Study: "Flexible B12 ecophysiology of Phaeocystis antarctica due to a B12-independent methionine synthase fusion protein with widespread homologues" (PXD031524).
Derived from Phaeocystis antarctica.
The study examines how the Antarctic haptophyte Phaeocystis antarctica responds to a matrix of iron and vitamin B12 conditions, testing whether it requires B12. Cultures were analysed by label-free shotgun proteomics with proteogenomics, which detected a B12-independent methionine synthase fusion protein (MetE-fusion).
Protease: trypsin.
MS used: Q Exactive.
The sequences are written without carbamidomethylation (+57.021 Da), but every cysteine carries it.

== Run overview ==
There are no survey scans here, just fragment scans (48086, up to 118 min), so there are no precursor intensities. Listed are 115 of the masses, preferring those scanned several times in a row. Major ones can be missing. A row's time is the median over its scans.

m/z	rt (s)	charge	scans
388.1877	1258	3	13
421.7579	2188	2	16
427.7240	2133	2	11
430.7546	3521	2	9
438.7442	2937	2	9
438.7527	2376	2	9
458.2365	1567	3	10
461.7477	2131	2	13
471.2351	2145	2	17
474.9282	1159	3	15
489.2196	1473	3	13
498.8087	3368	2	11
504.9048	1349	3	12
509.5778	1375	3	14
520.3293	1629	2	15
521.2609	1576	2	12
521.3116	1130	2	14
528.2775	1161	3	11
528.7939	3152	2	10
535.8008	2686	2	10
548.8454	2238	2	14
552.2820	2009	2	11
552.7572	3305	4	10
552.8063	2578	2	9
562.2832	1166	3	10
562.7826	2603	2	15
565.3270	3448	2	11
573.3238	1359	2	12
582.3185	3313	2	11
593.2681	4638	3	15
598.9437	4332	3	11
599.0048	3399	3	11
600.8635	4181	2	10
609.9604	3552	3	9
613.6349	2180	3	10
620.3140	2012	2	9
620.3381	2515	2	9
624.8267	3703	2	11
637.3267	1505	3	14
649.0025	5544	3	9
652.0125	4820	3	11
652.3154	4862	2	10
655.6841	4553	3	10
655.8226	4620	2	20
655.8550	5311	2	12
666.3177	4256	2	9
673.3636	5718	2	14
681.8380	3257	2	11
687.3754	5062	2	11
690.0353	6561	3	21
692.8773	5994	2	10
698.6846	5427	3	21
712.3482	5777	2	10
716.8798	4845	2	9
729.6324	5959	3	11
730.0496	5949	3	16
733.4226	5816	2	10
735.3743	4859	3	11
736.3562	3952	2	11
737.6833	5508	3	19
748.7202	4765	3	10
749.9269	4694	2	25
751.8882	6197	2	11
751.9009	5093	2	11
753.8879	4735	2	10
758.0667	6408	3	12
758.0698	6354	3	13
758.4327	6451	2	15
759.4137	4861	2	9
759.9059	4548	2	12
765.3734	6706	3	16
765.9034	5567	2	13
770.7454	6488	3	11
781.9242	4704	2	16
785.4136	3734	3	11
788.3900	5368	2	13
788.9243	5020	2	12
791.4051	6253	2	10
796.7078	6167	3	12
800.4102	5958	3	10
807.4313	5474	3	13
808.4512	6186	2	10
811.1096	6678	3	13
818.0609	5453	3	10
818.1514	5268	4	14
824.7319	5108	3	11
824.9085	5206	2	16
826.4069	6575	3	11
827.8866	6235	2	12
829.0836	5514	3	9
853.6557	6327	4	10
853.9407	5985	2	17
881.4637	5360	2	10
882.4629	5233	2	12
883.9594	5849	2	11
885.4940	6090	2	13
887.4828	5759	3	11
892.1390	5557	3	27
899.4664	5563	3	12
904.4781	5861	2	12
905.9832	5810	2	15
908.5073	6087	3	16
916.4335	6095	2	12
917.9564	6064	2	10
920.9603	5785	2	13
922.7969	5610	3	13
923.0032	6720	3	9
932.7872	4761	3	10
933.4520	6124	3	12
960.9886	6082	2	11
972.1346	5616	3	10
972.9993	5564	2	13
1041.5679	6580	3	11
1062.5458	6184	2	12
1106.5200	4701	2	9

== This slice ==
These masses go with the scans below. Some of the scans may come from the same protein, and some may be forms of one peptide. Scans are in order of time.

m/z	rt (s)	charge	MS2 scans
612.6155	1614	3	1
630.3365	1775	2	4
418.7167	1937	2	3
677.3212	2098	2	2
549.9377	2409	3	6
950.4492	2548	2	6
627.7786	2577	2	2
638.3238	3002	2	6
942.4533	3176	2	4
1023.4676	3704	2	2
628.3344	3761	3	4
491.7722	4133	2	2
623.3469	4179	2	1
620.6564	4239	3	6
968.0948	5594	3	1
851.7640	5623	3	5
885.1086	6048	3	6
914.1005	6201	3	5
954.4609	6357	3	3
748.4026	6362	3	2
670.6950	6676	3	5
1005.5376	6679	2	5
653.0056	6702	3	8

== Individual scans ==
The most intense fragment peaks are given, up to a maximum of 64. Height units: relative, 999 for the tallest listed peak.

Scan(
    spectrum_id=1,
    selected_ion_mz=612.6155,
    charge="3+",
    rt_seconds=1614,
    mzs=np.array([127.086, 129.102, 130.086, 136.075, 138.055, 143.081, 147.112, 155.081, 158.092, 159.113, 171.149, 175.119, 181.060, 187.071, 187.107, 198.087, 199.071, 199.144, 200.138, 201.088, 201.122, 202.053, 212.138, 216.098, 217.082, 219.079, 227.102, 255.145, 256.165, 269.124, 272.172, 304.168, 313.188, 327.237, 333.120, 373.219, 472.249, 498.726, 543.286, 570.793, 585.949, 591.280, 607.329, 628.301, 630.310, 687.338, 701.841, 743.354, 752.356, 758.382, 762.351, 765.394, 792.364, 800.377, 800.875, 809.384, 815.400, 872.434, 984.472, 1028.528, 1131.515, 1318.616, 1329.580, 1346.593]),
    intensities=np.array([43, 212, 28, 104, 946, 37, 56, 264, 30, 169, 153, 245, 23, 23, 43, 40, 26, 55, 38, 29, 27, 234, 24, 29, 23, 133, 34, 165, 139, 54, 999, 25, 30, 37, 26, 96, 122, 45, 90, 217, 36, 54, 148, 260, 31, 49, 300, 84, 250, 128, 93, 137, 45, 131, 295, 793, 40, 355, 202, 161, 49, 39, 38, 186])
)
Possible identities:
#1 AM[Oxidation]NTFDRPEAGSAAEPR (0.99)
Assigned peaks:
143.081: internal AA
155.081: b2-CH4SO
158.092: y1-NH3
175.119: y1
198.087: internal NT-H2O
201.088: internal EA
216.098: internal NT
219.079: b2
227.102: internal PE
255.145: y2-NH3
269.124: b3-CH4SO
272.172: y2
333.120: b3
472.249: y4
543.286: y5
570.793: y11²⁺
591.280: parent-CH4SO³⁺
628.301: y12²⁺
630.310: y6
687.338: y7
701.841: y13²⁺
743.354: y14-H2O²⁺
752.356: y14²⁺
758.382: y8
800.377: y15-H2O²⁺
800.875: y15-NH3²⁺
809.384: y15²⁺
984.472: y10
1346.593: b13-H2O

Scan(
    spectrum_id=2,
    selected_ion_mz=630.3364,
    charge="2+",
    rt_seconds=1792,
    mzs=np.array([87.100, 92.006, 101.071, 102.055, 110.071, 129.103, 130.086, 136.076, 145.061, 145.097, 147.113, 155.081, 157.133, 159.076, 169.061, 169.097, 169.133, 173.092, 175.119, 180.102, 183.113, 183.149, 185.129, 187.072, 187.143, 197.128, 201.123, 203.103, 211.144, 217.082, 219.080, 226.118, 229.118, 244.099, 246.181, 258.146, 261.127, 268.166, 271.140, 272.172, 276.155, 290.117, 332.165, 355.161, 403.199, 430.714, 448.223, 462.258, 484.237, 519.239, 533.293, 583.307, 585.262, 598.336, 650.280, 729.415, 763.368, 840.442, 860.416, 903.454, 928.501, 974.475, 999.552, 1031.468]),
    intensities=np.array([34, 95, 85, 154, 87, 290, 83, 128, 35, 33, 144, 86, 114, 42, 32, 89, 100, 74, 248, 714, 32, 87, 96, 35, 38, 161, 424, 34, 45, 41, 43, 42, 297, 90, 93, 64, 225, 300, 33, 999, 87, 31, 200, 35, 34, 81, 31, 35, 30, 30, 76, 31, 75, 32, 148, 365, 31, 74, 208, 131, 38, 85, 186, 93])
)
Possible identities:
#1 LM[Oxidation]AAQPVASEVK (0.99)
Assigned peaks:
101.071: Q immonium
102.055: E immonium
129.103: y1-H2O
130.086: y1-NH3
147.113: y1
197.128: b2-CH4SO
246.181: y2
261.127: b2
268.166: b3-CH4SO
332.165: b3
403.199: b4
462.258: y4
533.293: y5
598.336: parent-CH4SO²⁺
729.415: y7
840.442: y8-NH3
999.552: y10
Likely also present: VEGNPIMQDEK/2 at m/z 630.30, with b2 229.118, y2 276.155, y4 519.239, y5 650.280, y6 763.368, y7 860.416

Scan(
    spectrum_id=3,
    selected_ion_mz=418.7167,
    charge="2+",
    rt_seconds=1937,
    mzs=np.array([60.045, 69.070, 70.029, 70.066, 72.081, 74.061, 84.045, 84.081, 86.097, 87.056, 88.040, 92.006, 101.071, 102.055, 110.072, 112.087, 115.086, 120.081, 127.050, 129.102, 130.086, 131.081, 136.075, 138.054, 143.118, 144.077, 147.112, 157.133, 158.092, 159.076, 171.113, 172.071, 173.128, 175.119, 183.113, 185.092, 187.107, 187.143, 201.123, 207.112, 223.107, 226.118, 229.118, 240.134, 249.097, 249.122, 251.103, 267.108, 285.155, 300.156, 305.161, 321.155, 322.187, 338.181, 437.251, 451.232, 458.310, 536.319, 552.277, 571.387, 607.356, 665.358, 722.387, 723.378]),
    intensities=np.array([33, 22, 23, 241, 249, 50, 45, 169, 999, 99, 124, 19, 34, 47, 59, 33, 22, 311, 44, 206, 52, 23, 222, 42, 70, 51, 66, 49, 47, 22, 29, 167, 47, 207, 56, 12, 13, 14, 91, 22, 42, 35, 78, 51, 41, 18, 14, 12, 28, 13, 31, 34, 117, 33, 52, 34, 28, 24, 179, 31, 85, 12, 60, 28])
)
Possible identities:
#1 NGITEFR (0.99)
Assigned peaks:
74.061: T immonium
84.045: E-H2O immonium
86.097: L/I immonium
87.056: a1
102.055: E immonium
112.087: R-NH3 immonium
120.081: F immonium
143.118: internal GI-CO
144.077: a2
158.092: y1-NH3
171.113: internal GI
172.071: b2
175.119: y1
285.155: b3
305.161: y2-NH3
322.187: y2
451.232: y3
552.277: y4
665.358: y5
722.387: y6

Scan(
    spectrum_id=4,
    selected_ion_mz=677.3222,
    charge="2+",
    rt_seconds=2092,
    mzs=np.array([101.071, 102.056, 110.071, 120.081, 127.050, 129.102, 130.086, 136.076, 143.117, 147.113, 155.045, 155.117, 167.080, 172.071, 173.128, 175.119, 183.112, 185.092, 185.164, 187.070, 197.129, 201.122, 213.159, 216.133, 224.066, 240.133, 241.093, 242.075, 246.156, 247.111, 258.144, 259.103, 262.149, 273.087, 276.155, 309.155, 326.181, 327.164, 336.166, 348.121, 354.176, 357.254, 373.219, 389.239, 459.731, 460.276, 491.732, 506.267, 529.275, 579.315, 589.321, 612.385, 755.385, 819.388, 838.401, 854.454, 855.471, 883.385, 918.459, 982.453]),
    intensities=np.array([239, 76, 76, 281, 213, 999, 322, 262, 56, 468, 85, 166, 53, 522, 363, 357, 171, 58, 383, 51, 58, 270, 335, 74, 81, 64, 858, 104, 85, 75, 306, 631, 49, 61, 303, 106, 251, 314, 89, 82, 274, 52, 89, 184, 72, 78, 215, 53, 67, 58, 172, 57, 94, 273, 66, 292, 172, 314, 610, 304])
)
Possible identities:
#1 GNSIVM[Oxidation]M[Oxidation]EALEK (0.99)
Assigned peaks:
102.056: E immonium
129.102: y1-H2O
130.086: y1-NH3
147.113: y1
155.045: b2-NH3
172.071: b2
241.093: b3-H2O
242.075: b3-NH3
258.144: y2-H2O
259.103: b3
276.155: y2
348.121: internal M[Oxidation]EA
354.176: b4-H2O
389.239: y3
459.731: y8-CH4SO²⁺
460.276: y4
491.732: y8²⁺
589.321: y5
819.388: y7-CH4SO
883.385: y7
918.459: y8-CH4SO
982.453: y8

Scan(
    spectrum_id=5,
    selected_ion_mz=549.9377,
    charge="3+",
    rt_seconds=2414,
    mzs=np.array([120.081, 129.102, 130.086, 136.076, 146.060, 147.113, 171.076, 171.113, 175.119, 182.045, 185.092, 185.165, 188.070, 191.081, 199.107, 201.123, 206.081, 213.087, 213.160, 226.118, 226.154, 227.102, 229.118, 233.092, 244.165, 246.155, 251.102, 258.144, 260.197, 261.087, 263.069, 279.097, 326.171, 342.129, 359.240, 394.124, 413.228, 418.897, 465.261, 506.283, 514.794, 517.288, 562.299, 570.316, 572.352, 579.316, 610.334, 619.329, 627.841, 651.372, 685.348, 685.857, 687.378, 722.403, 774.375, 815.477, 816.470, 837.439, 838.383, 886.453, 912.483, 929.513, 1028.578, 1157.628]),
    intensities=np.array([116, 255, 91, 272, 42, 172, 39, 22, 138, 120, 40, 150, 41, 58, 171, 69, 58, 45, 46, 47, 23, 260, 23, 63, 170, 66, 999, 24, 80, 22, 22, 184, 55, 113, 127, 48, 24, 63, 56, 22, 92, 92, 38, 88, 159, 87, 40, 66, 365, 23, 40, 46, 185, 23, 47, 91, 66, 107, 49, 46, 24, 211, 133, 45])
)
Possible identities:
#1 DYDPEVNKDNVLAR (0.99)
Assigned peaks:
136.076: Y immonium
175.119: y1
185.092: internal DP-CO
185.165: internal VL-CO
199.107: internal PE-CO
201.123: internal EV-CO
213.087: internal DP
213.160: internal VL
227.102: internal PE
229.118: internal EV
246.155: y2
251.102: a2
261.087: b2-H2O
279.097: b2
326.171: internal PEV
342.129: internal DPE
359.240: y3
394.124: b3
418.897: y11³⁺
465.261: y8²⁺
506.283: y9-NH3²⁺
514.794: y9²⁺
570.316: y10-H2O²⁺
572.352: y5
579.316: y10²⁺
619.329: y11-NH3²⁺
627.841: y11²⁺
685.348: y12²⁺
687.378: y6
815.477: y7
912.483: y8-NH3
929.513: y8
1028.578: y9
1157.628: y10

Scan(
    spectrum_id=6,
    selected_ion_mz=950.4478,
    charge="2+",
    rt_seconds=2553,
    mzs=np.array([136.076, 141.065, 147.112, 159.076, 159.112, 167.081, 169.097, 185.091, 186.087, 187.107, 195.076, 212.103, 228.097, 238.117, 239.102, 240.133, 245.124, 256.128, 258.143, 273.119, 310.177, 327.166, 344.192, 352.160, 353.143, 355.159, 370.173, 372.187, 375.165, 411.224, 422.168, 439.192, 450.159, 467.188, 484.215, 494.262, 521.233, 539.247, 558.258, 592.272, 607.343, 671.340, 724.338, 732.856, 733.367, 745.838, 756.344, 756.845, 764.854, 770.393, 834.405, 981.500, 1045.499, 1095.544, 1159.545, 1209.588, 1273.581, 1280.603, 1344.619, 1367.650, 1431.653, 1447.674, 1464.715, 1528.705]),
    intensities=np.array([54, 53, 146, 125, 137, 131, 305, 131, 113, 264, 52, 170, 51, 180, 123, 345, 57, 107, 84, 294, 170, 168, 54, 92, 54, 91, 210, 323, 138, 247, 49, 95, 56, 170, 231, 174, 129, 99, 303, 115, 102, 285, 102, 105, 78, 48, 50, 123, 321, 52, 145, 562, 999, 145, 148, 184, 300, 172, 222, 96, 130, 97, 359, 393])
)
Possible identities:
#1 VSANPSANNPNYLM[Oxidation]TYK (0.99)
Assigned peaks:
136.076: Y immonium
141.065: internal SA-H2O
147.112: y1
159.076: internal SA
159.112: a2
167.081: internal PS-H2O
169.097: b2-H2O
185.091: internal PS
186.087: internal AN
187.107: b2
212.103: internal NP
238.117: internal PSA-H2O
240.133: b3-H2O
256.128: internal PSA
258.143: b3
273.119: internal SAN
310.177: y2
344.192: a4
355.159: b4-NH3
370.173: internal SANP
372.187: b4
375.165: internal PNY
411.224: y3
484.215: internal PSANN
494.262: y4-CH4SO
539.247: b6-NH3
558.258: y4
607.343: y5-CH4SO
671.340: y5
732.856: y13-CH4SO²⁺
756.344: y13-NH3²⁺
764.854: y13²⁺
834.405: y6
981.500: y8-CH4SO
1045.499: y8
1095.544: y9-CH4SO
1159.545: y9
1209.588: y10-CH4SO
1273.581: y10
1344.619: y11
1367.650: y12-CH4SO
1431.653: y12
1464.715: y13-CH4SO
1528.705: y13

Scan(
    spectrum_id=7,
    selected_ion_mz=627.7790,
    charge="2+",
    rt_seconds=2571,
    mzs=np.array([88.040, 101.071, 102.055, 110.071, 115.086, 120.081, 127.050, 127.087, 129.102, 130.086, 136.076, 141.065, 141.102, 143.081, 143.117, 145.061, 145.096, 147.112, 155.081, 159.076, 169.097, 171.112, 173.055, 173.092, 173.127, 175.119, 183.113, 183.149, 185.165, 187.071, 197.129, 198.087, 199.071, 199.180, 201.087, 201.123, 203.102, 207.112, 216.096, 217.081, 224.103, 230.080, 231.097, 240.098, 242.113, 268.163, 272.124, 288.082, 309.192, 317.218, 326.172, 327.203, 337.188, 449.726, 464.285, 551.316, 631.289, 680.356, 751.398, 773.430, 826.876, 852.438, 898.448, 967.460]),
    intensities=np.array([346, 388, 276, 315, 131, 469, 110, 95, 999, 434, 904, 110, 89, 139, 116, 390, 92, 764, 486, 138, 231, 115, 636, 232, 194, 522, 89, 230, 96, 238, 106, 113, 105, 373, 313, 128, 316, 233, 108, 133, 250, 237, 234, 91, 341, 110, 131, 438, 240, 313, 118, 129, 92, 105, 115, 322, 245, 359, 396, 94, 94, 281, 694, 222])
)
Possible identities:
#1 DGDDTAESFGIK (0.99)
Assigned peaks:
88.040: a1
102.055: E immonium
120.081: F immonium
129.102: y1-H2O
130.086: y1-NH3
145.061: a2
147.112: y1
173.055: b2
288.082: b3
317.218: y3
464.285: y4
551.316: y5
680.356: y6
751.398: y7
852.438: y8
967.460: y9

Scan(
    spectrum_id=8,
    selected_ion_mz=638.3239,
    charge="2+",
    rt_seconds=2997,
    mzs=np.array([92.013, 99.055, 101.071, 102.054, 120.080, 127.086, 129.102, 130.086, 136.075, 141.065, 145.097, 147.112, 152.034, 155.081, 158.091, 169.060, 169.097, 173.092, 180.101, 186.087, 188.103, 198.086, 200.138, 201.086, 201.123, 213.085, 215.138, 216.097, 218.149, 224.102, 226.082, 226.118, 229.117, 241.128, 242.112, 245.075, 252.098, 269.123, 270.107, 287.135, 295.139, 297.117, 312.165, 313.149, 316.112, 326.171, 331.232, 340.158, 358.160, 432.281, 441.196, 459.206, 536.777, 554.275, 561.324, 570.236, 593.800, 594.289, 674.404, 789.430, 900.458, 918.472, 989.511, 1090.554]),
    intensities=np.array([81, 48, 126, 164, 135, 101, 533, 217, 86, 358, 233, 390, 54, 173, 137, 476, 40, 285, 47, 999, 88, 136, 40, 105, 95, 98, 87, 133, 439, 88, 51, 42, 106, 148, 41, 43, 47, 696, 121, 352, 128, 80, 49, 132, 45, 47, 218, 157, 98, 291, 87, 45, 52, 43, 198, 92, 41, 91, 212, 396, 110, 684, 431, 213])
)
Possible identities:
#1 ANTAEDLETLAK (0.99)
Assigned peaks:
102.054: E immonium
129.102: y1-H2O
130.086: y1-NH3
145.097: internal TA-CO
147.112: y1
155.081: internal TA-H2O
158.091: a2
169.060: b2-NH3
173.092: internal TA
186.087: b2
188.103: internal NT-CO
198.086: internal NT-H2O
200.138: y2-H2O
201.086: internal AE
201.123: y2-NH3
215.138: internal TL
216.097: internal NT
218.149: y2
229.117: internal DL
245.075: internal ED
269.123: b3-H2O
270.107: b3-NH3
287.135: b3
316.112: internal AED
331.232: y3
340.158: b4-H2O
358.160: internal EDL
432.281: y4
459.206: internal DLET
536.777: y10-H2O²⁺
561.324: y5
593.800: y11-H2O²⁺
594.289: y11-NH3²⁺
674.404: y6
789.430: y7
900.458: y8-H2O
918.472: y8
989.511: y9
1090.554: y10

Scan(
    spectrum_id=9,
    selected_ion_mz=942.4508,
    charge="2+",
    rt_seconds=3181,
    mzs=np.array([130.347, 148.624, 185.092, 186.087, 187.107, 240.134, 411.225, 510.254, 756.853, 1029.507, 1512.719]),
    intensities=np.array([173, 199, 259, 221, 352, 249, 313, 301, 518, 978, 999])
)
Relative to scan 6, this peptide measures about 15.99 Da lighter. Shared peaks include that scan's b2 and y3. Moved by the same mass, divided by the ion's charge: scan 6's y8 to 1029.507, y13 to 1512.719, y13²⁺ to 756.853.
Possible identities:
#1 VSANPSANNPNYLMTYK (0.90)
Assigned peaks:
185.092: internal PS
186.087: internal AN
187.107: b2
240.134: b3-H2O
411.225: y3
756.853: y13²⁺
1029.507: y8
1512.719: y13

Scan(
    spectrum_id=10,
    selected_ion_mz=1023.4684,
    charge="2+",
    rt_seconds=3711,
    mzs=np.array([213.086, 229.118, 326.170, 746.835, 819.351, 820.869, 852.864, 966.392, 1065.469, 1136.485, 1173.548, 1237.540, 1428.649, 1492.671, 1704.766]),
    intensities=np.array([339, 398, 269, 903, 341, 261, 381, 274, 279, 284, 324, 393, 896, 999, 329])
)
Possible identities:
#1 LDLPDPSATAVM[Oxidation]GDDEVER (0.90)
Assigned peaks:
213.086: internal PD
229.118: b2
326.170: internal DLP
746.835: y14²⁺
819.351: y7
852.864: y16²⁺
966.392: y8
1065.469: y9
1136.485: y10
1173.548: y11-CH4SO
1237.540: y11
1492.671: y14
1704.766: y16

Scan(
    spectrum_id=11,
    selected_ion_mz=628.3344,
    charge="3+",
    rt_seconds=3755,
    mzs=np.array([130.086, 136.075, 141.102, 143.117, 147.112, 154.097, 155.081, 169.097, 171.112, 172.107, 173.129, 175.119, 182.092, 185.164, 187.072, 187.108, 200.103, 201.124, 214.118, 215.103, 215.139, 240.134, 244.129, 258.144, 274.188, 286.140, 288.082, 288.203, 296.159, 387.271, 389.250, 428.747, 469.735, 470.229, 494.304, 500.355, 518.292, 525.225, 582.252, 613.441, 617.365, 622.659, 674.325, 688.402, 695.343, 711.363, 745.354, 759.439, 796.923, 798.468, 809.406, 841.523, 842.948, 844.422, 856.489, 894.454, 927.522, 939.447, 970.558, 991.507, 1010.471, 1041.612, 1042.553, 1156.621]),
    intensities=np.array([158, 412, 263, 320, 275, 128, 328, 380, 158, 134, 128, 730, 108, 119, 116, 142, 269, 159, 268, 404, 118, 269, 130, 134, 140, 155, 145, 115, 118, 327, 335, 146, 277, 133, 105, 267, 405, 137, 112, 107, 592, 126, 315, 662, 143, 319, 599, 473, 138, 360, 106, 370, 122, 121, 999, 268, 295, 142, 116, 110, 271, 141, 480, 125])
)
Possible identities:
#1 QALDDGLKDAPAAVETIR (0.99)
Assigned peaks:
141.102: internal AP-CO
143.117: internal GL-CO
169.097: internal AP
171.112: internal GL
172.107: a2
175.119: y1
182.092: b2-H2O
187.072: internal DA
200.103: b2
215.139: internal TI
240.134: internal APA
244.129: internal KD
288.082: internal DDG
288.203: y2
296.159: b3-NH3
389.250: y3
428.747: y8²⁺
469.735: b9-H2O²⁺
470.229: b9-NH3²⁺
518.292: y4
525.225: b5-H2O
582.252: b6-H2O
617.365: y5
622.659: parent-NH3³⁺
688.402: y6
695.343: b7-H2O
759.439: y7
856.489: y8
927.522: y9
939.447: b9-NH3
1010.471: b10-NH3
1042.553: y10
Likely also present: VDAENNLLLVR/2 at m/z 628.36, with b2 215.103, y2 274.188, b3 286.140, y3 387.271, y4 500.355, y5 613.441, y7 841.523, y9 1041.612

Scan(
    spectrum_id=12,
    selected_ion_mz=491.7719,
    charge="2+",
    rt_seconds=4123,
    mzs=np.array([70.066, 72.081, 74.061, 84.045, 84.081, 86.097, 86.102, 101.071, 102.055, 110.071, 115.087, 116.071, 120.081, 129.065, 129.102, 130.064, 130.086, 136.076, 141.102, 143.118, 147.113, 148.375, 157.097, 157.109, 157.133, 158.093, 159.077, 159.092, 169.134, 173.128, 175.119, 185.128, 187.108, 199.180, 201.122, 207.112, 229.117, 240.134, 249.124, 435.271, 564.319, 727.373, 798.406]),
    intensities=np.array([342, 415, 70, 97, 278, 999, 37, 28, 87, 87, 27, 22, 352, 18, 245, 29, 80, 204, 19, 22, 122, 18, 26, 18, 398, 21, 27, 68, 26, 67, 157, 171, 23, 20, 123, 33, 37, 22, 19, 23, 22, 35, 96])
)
Possible identities:
#1 ALAYEFLR (0.98)
Assigned peaks:
84.045: E-H2O immonium
86.097: L/I immonium
102.055: E immonium
120.081: F immonium
136.076: Y immonium
157.109: y1-H2O
157.133: a2
158.093: y1-NH3
175.119: y1
185.128: b2
435.271: y3
564.319: y4
727.373: y5
798.406: y6

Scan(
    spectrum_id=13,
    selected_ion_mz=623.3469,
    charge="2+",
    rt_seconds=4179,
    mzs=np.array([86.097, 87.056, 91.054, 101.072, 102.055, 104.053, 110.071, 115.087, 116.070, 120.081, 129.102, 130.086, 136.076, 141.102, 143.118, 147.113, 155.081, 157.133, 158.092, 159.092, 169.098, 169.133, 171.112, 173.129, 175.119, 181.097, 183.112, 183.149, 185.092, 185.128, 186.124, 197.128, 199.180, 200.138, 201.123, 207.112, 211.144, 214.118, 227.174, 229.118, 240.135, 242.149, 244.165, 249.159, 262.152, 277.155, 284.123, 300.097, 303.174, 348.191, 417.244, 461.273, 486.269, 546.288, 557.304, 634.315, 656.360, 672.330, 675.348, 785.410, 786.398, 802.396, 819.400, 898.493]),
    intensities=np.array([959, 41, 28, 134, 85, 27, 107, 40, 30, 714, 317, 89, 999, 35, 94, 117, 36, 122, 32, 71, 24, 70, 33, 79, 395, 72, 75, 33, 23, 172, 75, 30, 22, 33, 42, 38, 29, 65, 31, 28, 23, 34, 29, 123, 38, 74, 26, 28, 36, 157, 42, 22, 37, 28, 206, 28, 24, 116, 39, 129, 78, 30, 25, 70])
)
Possible identities:
#1 ALYLIDAPVDR (0.99)
Assigned peaks:
86.097: L/I immonium
136.076: Y immonium
141.102: internal AP-CO
157.133: a2
158.092: y1-NH3
169.098: internal AP
169.133: internal PV-CO
175.119: y1
185.128: b2
197.128: internal PV
199.180: internal LI-CO
201.123: internal ID-CO
227.174: internal LI
229.118: internal ID
249.159: internal LY-CO
277.155: internal LY
284.123: internal DAP
348.191: b3
461.273: b4
486.269: y4
557.304: y5
672.330: y6
785.410: y7
898.493: y8

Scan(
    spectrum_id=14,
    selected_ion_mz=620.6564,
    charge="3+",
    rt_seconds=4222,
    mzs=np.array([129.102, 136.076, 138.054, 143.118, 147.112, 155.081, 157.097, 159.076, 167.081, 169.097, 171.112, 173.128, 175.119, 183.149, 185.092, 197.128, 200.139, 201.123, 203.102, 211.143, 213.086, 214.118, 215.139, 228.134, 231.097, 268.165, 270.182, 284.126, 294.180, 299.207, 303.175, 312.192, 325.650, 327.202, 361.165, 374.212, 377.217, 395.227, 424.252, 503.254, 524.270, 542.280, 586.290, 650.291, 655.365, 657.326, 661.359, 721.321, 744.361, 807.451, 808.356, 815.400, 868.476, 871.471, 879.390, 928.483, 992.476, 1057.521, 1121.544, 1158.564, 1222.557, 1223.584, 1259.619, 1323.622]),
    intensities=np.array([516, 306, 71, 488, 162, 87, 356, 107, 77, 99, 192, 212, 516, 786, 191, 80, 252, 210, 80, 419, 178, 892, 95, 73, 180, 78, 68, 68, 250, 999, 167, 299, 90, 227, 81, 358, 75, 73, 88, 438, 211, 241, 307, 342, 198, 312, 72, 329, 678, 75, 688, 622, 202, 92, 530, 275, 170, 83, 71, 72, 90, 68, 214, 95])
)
Possible identities:
#1 VGGIPITTELASAM[Oxidation]EAQR (0.75)
Assigned peaks:
129.102: a2
143.118: internal GI-CO
157.097: b2
159.076: internal AS
171.112: internal GI
175.119: y1
183.149: internal IP-CO
185.092: internal TT-H2O
197.128: internal IT-H2O
203.102: internal TT
211.143: internal IP
213.086: internal TE-H2O
214.118: b3
215.139: internal IT
228.134: internal GGI
231.097: internal TE
268.165: internal GIP
294.180: internal PIT-H2O
299.207: a4
303.175: y2
312.192: internal PIT
325.650: y5²⁺
327.202: b4
361.165: y6²⁺
374.212: y3
424.252: b5
503.254: y4
542.280: internal PITTE
586.290: y5-CH4SO
650.291: y5
655.365: internal PITTEL
657.326: y6-CH4SO
721.321: y6
744.361: y7-CH4SO
808.356: y7
815.400: y15-NH3²⁺
868.476: b9
879.390: y8
928.483: y9-CH4SO
992.476: y9
1057.521: y10-CH4SO
1121.544: y10
1158.564: y11-CH4SO
1222.557: y11
1259.619: y12-CH4SO
1323.622: y12

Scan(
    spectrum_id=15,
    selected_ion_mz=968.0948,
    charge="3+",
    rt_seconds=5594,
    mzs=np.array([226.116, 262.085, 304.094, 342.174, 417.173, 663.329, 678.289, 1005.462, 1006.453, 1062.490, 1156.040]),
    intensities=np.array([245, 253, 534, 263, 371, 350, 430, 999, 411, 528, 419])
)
Possible identities:
#1 [Acetyl]-M[Oxidation]NLNFNVGGLNM[Oxidation]FGDAAGPGGMTSAADAK (0.90)
Assigned peaks:
226.116: internal AGP
262.085: internal NM[Oxidation]
304.094: b2
342.174: internal NLN
417.173: b3
663.329: y7
678.289: b5
1005.462: b9
1006.453: y22²⁺
1062.490: y12

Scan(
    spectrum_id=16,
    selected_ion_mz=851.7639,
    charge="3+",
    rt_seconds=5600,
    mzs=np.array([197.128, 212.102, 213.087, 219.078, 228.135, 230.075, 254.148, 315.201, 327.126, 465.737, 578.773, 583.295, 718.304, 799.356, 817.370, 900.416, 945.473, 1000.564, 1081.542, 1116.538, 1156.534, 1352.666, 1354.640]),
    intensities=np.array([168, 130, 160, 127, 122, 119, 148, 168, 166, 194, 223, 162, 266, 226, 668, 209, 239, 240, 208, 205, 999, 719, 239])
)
Possible identities:
#1 M[Oxidation]AELEQVLGTLPVPDATAEEQPAK (0.90)
Assigned peaks:
197.128: internal PV
213.087: internal PD
219.078: b2
228.135: internal QV
315.201: y3
578.773: y11²⁺
718.304: b6
799.356: b7-H2O
817.370: b7
1156.534: y11
1352.666: y13

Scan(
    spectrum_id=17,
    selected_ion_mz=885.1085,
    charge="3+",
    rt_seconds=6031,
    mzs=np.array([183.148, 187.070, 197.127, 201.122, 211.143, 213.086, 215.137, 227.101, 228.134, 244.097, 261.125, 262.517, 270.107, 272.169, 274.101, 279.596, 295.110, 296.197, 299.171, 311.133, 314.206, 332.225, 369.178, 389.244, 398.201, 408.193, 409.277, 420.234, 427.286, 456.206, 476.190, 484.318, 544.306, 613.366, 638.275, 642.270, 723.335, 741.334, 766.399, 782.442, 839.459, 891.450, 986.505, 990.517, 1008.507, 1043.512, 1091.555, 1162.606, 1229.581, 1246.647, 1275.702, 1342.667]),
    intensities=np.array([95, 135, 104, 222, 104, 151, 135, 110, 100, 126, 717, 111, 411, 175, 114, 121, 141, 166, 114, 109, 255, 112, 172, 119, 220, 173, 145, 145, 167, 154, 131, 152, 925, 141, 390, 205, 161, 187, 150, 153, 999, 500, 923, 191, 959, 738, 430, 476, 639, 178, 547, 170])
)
Possible identities:
#1 LM[Oxidation]FETPGDVSGEVLATVTM[Oxidation]VPDGKK (0.90)
Assigned peaks:
197.127: b2-CH4SO
261.125: b2
270.107: internal PGD
274.101: internal SGE
332.225: y3
398.201: internal PDGK
408.193: b3
456.206: internal PGDVS
544.306: y5
638.275: b5
891.450: y8
990.517: y9
1008.507: y20²⁺
1091.555: y10
1162.606: y11
1275.702: y12

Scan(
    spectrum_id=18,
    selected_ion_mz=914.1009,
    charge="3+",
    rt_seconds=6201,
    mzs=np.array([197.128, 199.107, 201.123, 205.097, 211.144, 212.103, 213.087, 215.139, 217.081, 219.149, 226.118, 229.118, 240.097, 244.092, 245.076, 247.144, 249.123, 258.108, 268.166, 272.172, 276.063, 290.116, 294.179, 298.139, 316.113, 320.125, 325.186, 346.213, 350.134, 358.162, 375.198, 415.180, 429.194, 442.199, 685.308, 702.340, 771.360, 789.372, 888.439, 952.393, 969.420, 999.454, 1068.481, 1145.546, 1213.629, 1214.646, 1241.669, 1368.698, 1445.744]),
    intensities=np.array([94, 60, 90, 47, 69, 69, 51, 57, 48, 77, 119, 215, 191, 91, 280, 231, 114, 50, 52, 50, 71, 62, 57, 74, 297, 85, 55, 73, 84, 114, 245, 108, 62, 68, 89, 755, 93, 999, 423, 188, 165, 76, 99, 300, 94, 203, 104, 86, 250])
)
Possible identities:
#1 GFDQFM[Oxidation]NLVIDEAVEQVSPTENNK (0.90)
Assigned peaks:
199.107: internal PT
201.123: internal ID-CO
205.097: b2
217.081: internal DE-CO
229.118: internal ID
240.097: internal EQ-H2O
244.092: internal DQ
245.076: internal DE
258.108: internal EQ
316.113: internal DEA
320.125: b3
358.162: internal IDE
375.198: y3
415.180: internal DEAV
429.194: internal IDEA
685.308: y6-NH3
702.340: y6
771.360: y7-H2O
789.372: y7
888.439: y8
952.393: b8-NH3
969.420: b8
1068.481: b9
1145.546: y10

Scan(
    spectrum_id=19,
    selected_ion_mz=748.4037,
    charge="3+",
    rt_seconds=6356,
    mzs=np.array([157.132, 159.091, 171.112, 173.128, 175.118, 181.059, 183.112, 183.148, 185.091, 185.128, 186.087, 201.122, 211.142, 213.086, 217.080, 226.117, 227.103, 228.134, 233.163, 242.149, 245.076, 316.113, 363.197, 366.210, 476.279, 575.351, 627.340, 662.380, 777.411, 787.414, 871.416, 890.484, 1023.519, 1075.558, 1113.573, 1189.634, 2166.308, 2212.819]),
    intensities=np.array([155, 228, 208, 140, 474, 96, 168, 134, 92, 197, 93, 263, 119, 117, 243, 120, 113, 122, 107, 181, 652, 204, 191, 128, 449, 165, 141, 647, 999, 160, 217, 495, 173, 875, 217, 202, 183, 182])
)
Possible identities:
#1 DEAADKLQLALGQLDSVISTR (0.99)
Assigned peaks:
157.132: internal LA-CO
171.112: internal LG
173.128: internal IS-CO
175.118: y1
183.112: internal IS-H2O
185.128: internal LA
186.087: internal GQ
201.122: internal IS
217.080: a2
242.149: internal LQ
245.076: b2
316.113: b3
363.197: y3
476.279: y4
575.351: y5
662.380: y6
777.411: y7
871.416: b8
890.484: y8
1075.558: y10

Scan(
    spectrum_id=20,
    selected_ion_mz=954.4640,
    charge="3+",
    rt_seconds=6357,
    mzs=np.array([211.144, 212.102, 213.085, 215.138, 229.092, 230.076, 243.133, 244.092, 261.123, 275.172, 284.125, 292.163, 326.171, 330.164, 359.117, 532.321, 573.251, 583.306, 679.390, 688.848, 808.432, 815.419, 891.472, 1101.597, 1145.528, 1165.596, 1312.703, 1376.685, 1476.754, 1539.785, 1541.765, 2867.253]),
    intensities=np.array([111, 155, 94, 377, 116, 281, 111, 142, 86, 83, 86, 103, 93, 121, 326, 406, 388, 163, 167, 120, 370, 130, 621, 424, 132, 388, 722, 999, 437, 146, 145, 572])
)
Possible identities:
#1 TIDNELEDTYKYPNPIM[Oxidation]EFPLFR (0.90)
Assigned peaks:
211.144: internal PI
212.102: internal PN
215.138: b2
230.076: internal DN
243.133: internal EL
244.092: internal NE
261.123: internal YP
292.163: internal YK
330.164: b3
359.117: internal DNE
532.321: y4
573.251: b5
583.306: y9²⁺
679.390: y5
688.848: y11²⁺
808.432: y6
891.472: y7-CH4SO
1101.597: y9-CH4SO
1165.596: y9
1312.703: y11-CH4SO
1376.685: y11

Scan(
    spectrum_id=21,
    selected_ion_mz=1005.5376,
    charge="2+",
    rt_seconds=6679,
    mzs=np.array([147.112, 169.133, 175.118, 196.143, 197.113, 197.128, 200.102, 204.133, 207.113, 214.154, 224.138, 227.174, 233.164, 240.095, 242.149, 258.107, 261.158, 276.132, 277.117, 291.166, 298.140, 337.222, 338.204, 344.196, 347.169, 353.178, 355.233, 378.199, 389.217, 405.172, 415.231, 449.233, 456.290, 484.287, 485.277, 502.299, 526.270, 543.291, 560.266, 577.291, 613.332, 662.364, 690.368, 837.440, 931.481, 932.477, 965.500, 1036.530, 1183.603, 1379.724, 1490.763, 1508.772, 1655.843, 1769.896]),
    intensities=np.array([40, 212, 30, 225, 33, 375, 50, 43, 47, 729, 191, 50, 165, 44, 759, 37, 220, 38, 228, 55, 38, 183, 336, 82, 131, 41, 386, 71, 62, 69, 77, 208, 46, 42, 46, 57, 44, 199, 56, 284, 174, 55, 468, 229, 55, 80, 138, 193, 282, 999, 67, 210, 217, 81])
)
Possible identities:
#1 QILFEPVFAQFIQASSGK (0.99)
Assigned peaks:
147.112: y1
169.133: internal PV-CO
197.128: internal PV
200.102: internal AQ
204.133: y2
214.154: a2
224.138: b2-H2O
227.174: internal IL
233.164: internal LF-CO
242.149: b2
261.158: internal LF
276.132: internal QF
277.117: internal FE
291.166: y3
337.222: b3-H2O
338.204: b3-NH3
344.196: internal PVF
347.169: internal FAQ
355.233: b3
378.199: y4
389.217: internal QFI
415.231: internal PVFA
449.233: y5
484.287: b4-H2O
485.277: b4-NH3
502.299: b4
543.291: internal PVFAQ
560.266: y6-NH3
577.291: y6
613.332: b5-H2O
690.368: y7
837.440: y8
965.500: y9
1036.530: y10
1183.603: y11
1379.724: y13
1490.763: y14-H2O
1508.772: y14
1655.843: y15

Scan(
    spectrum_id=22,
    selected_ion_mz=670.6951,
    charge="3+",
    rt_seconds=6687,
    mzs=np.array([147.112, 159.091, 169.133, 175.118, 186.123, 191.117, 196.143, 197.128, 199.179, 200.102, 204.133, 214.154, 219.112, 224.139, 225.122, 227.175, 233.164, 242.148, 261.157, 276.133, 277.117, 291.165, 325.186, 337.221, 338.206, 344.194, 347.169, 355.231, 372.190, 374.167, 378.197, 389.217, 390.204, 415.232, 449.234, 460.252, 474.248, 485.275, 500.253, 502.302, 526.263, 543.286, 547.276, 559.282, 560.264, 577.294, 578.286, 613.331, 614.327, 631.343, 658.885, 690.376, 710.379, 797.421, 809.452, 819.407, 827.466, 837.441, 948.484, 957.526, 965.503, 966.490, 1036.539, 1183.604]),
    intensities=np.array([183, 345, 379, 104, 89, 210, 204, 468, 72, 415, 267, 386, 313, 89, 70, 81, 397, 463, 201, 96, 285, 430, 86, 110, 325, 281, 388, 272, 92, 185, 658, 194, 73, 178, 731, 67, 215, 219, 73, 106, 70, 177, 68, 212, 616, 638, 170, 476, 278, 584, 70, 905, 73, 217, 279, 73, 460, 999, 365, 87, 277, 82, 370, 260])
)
Same neutral mass as scan 21, at another charge and at about the same time. Recurring here: that scan's y4, y5, y6, y7, y8, y9, y10 and y11.
Possible identities:
#1 QILFEPVFAQFIQASSGK (0.99)
Assigned peaks:
147.112: y1
169.133: internal PV-CO
186.123: y2-H2O
191.117: internal FA-CO
197.128: internal PV
199.179: internal IL-CO
200.102: internal AQ
204.133: y2
214.154: a2
219.112: internal FA
224.139: b2-H2O
225.122: y5²⁺
227.175: internal IL
233.164: internal LF-CO
242.148: b2
261.157: internal LF
276.133: internal QF
277.117: internal FE
291.165: y3
337.221: b3-H2O
338.206: b3-NH3
344.194: internal PVF
347.169: internal FAQ
355.231: b3
372.190: internal LFE-H2O
374.167: internal QASS
378.197: y4
389.217: internal QFI
390.204: internal LFE
415.232: internal PVFA
449.234: y5
460.252: internal AQFI
474.248: y9-H2O²⁺
485.275: b4-NH3
502.302: b4
559.282: y6-H2O
560.264: y6-NH3
577.294: y6
613.331: b5-H2O
631.343: b5
690.376: y7
710.379: b6-H2O
809.452: b7-H2O
819.407: y15-H2O²⁺
827.466: b7
837.441: y8
948.484: y9-NH3
965.503: y9
1036.539: y10
1183.604: y11

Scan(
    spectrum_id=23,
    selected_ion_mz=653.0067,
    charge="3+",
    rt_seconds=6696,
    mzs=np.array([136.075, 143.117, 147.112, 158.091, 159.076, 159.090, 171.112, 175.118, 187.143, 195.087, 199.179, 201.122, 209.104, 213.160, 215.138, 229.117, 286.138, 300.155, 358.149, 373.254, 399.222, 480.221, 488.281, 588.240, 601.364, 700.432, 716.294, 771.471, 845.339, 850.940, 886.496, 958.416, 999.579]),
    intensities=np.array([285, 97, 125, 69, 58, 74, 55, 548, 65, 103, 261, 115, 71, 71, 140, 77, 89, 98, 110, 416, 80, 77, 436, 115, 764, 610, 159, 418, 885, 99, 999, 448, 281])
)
Possible identities:
#1 GHYTEGAELIDAVLDVVR (0.99)
Assigned peaks:
136.075: Y immonium
143.117: internal AV-CO
158.091: y1-NH3
171.112: internal AV
175.118: y1
195.087: b2
201.122: internal ID-CO
213.160: internal VL
229.117: internal ID
286.138: internal DAV
300.155: internal IDA
358.149: b3
373.254: y3
399.222: internal IDAV
488.281: y4
588.240: b5
601.364: y5
700.432: y6
716.294: b7
771.471: y7
845.339: b8
886.496: y8
958.416: b9
999.579: y9

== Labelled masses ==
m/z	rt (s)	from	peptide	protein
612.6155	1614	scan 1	AM[Oxidation]NTFDRPEAGSAAEPR	NADH:quinone oxidoreductase/Mrp antiporter transmembrane domain-containing protein (A0A7S0HC62)
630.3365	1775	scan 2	LM[Oxidation]AAQPVASEVK	Uncharacterized protein (A0A7S0HQT4)
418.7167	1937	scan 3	NGITEFR	C2 domain-containing protein (A0A7S0HGU0)
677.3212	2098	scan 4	GNSIVM[Oxidation]M[Oxidation]EALEK	Small nuclear ribonucleoprotein G (A0A7S0HIV5)
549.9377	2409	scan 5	DYDPEVNKDNVLAR	psaB
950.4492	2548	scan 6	VSANPSANNPNYLM[Oxidation]TYK	C2 domain-containing protein (A0A7S0HGU0)
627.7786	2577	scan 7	DGDDTAESFGIK	C2 domain-containing protein (A0A7S0HGU0)
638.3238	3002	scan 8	ANTAEDLETLAK	Uncharacterized protein (A0A7S0I1M8)
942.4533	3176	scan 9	VSANPSANNPNYLMTYK	C2 domain-containing protein (A0A7S0HGU0)
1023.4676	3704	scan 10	LDLPDPSATAVM[Oxidation]GDDEVER	Uncharacterized protein (A0A7S0HQT4)
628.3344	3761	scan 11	QALDDGLKDAPAAVETIR	Uncharacterized protein (A0A7S0HQT4)
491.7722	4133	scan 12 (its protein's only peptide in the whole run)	ALAYEFLR	RNA helicase (A0A7S0I0V4) (rests on one peptide)
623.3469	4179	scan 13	ALYLIDAPVDR	NADH:quinone oxidoreductase/Mrp antiporter transmembrane domain-containing protein (A0A7S0HC62)
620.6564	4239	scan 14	VGGIPITTELASAM[Oxidation]EAQR (uncertain)	-
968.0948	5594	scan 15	[Acetyl]-M[Oxidation]NLNFNVGGLNM[Oxidation]FGDAAGPGGMTSAADAK	C2 domain-containing protein (A0A7S0HGU0)
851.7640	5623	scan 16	M[Oxidation]AELEQVLGTLPVPDATAEEQPAK	glutamate--tRNA ligase (A0A7S0EZM0)
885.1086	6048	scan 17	LM[Oxidation]FETPGDVSGEVLATVTM[Oxidation]VPDGKK	C2 domain-containing protein (A0A7S0HGU0)
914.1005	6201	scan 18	GFDQFM[Oxidation]NLVIDEAVEQVSPTENNK	Small nuclear ribonucleoprotein G (A0A7S0HIV5)
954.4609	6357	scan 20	TIDNELEDTYKYPNPIM[Oxidation]EFPLFR	C2 domain-containing protein (A0A7S0HGU0)
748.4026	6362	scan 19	DEAADKLQLALGQLDSVISTR	Phosphoglycerate dehydrogenase (A0A7S0ELT1)
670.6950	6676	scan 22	QILFEPVFAQFIQASSGK	psaB
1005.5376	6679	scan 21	QILFEPVFAQFIQASSGK	psaB
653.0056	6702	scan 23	GHYTEGAELIDAVLDVVR	Tubulin beta chain (A0A7S0E3J5)

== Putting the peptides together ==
- Scans 1 and 13: 2 peptides of NADH:quinone oxidoreductase/Mrp antiporter transmembrane domain-containing protein (PANT1444_LOCUS1228, A0A7S0HC62). These scans cover residues 380-396 and 826-836 of its 1337 residues.
- Scans 2, 10 and 11: 3 peptides of Uncharacterized protein (PANT1444_LOCUS13363, A0A7S0HQT4). These scans cover residues 127-138, 267-285 and 329-346 of its 473 residues.
- Scans 3, 6, 7, 9, 15, 17 and 20: 6 peptides of C2 domain-containing protein (PANT1444_LOCUS6956, A0A7S0HGU0). These scans cover residues 1-29, 198-216, 736-760, 829-845 and 966-988 of its 1449 residues.
- Scans 4 and 18: 2 peptides of Small nuclear ribonucleoprotein G (PANT1444_LOCUS10824, A0A7S0HIV5). These scans cover residues 48-71 and 79-90 of its 104 residues.
- Scans 5, 21 and 22: 2 peptides of Photosystem I P700 chlorophyll a apoprotein A2 (psaB, G9FI91). These scans cover residues 397-410 and 452-469 of its 734 residues.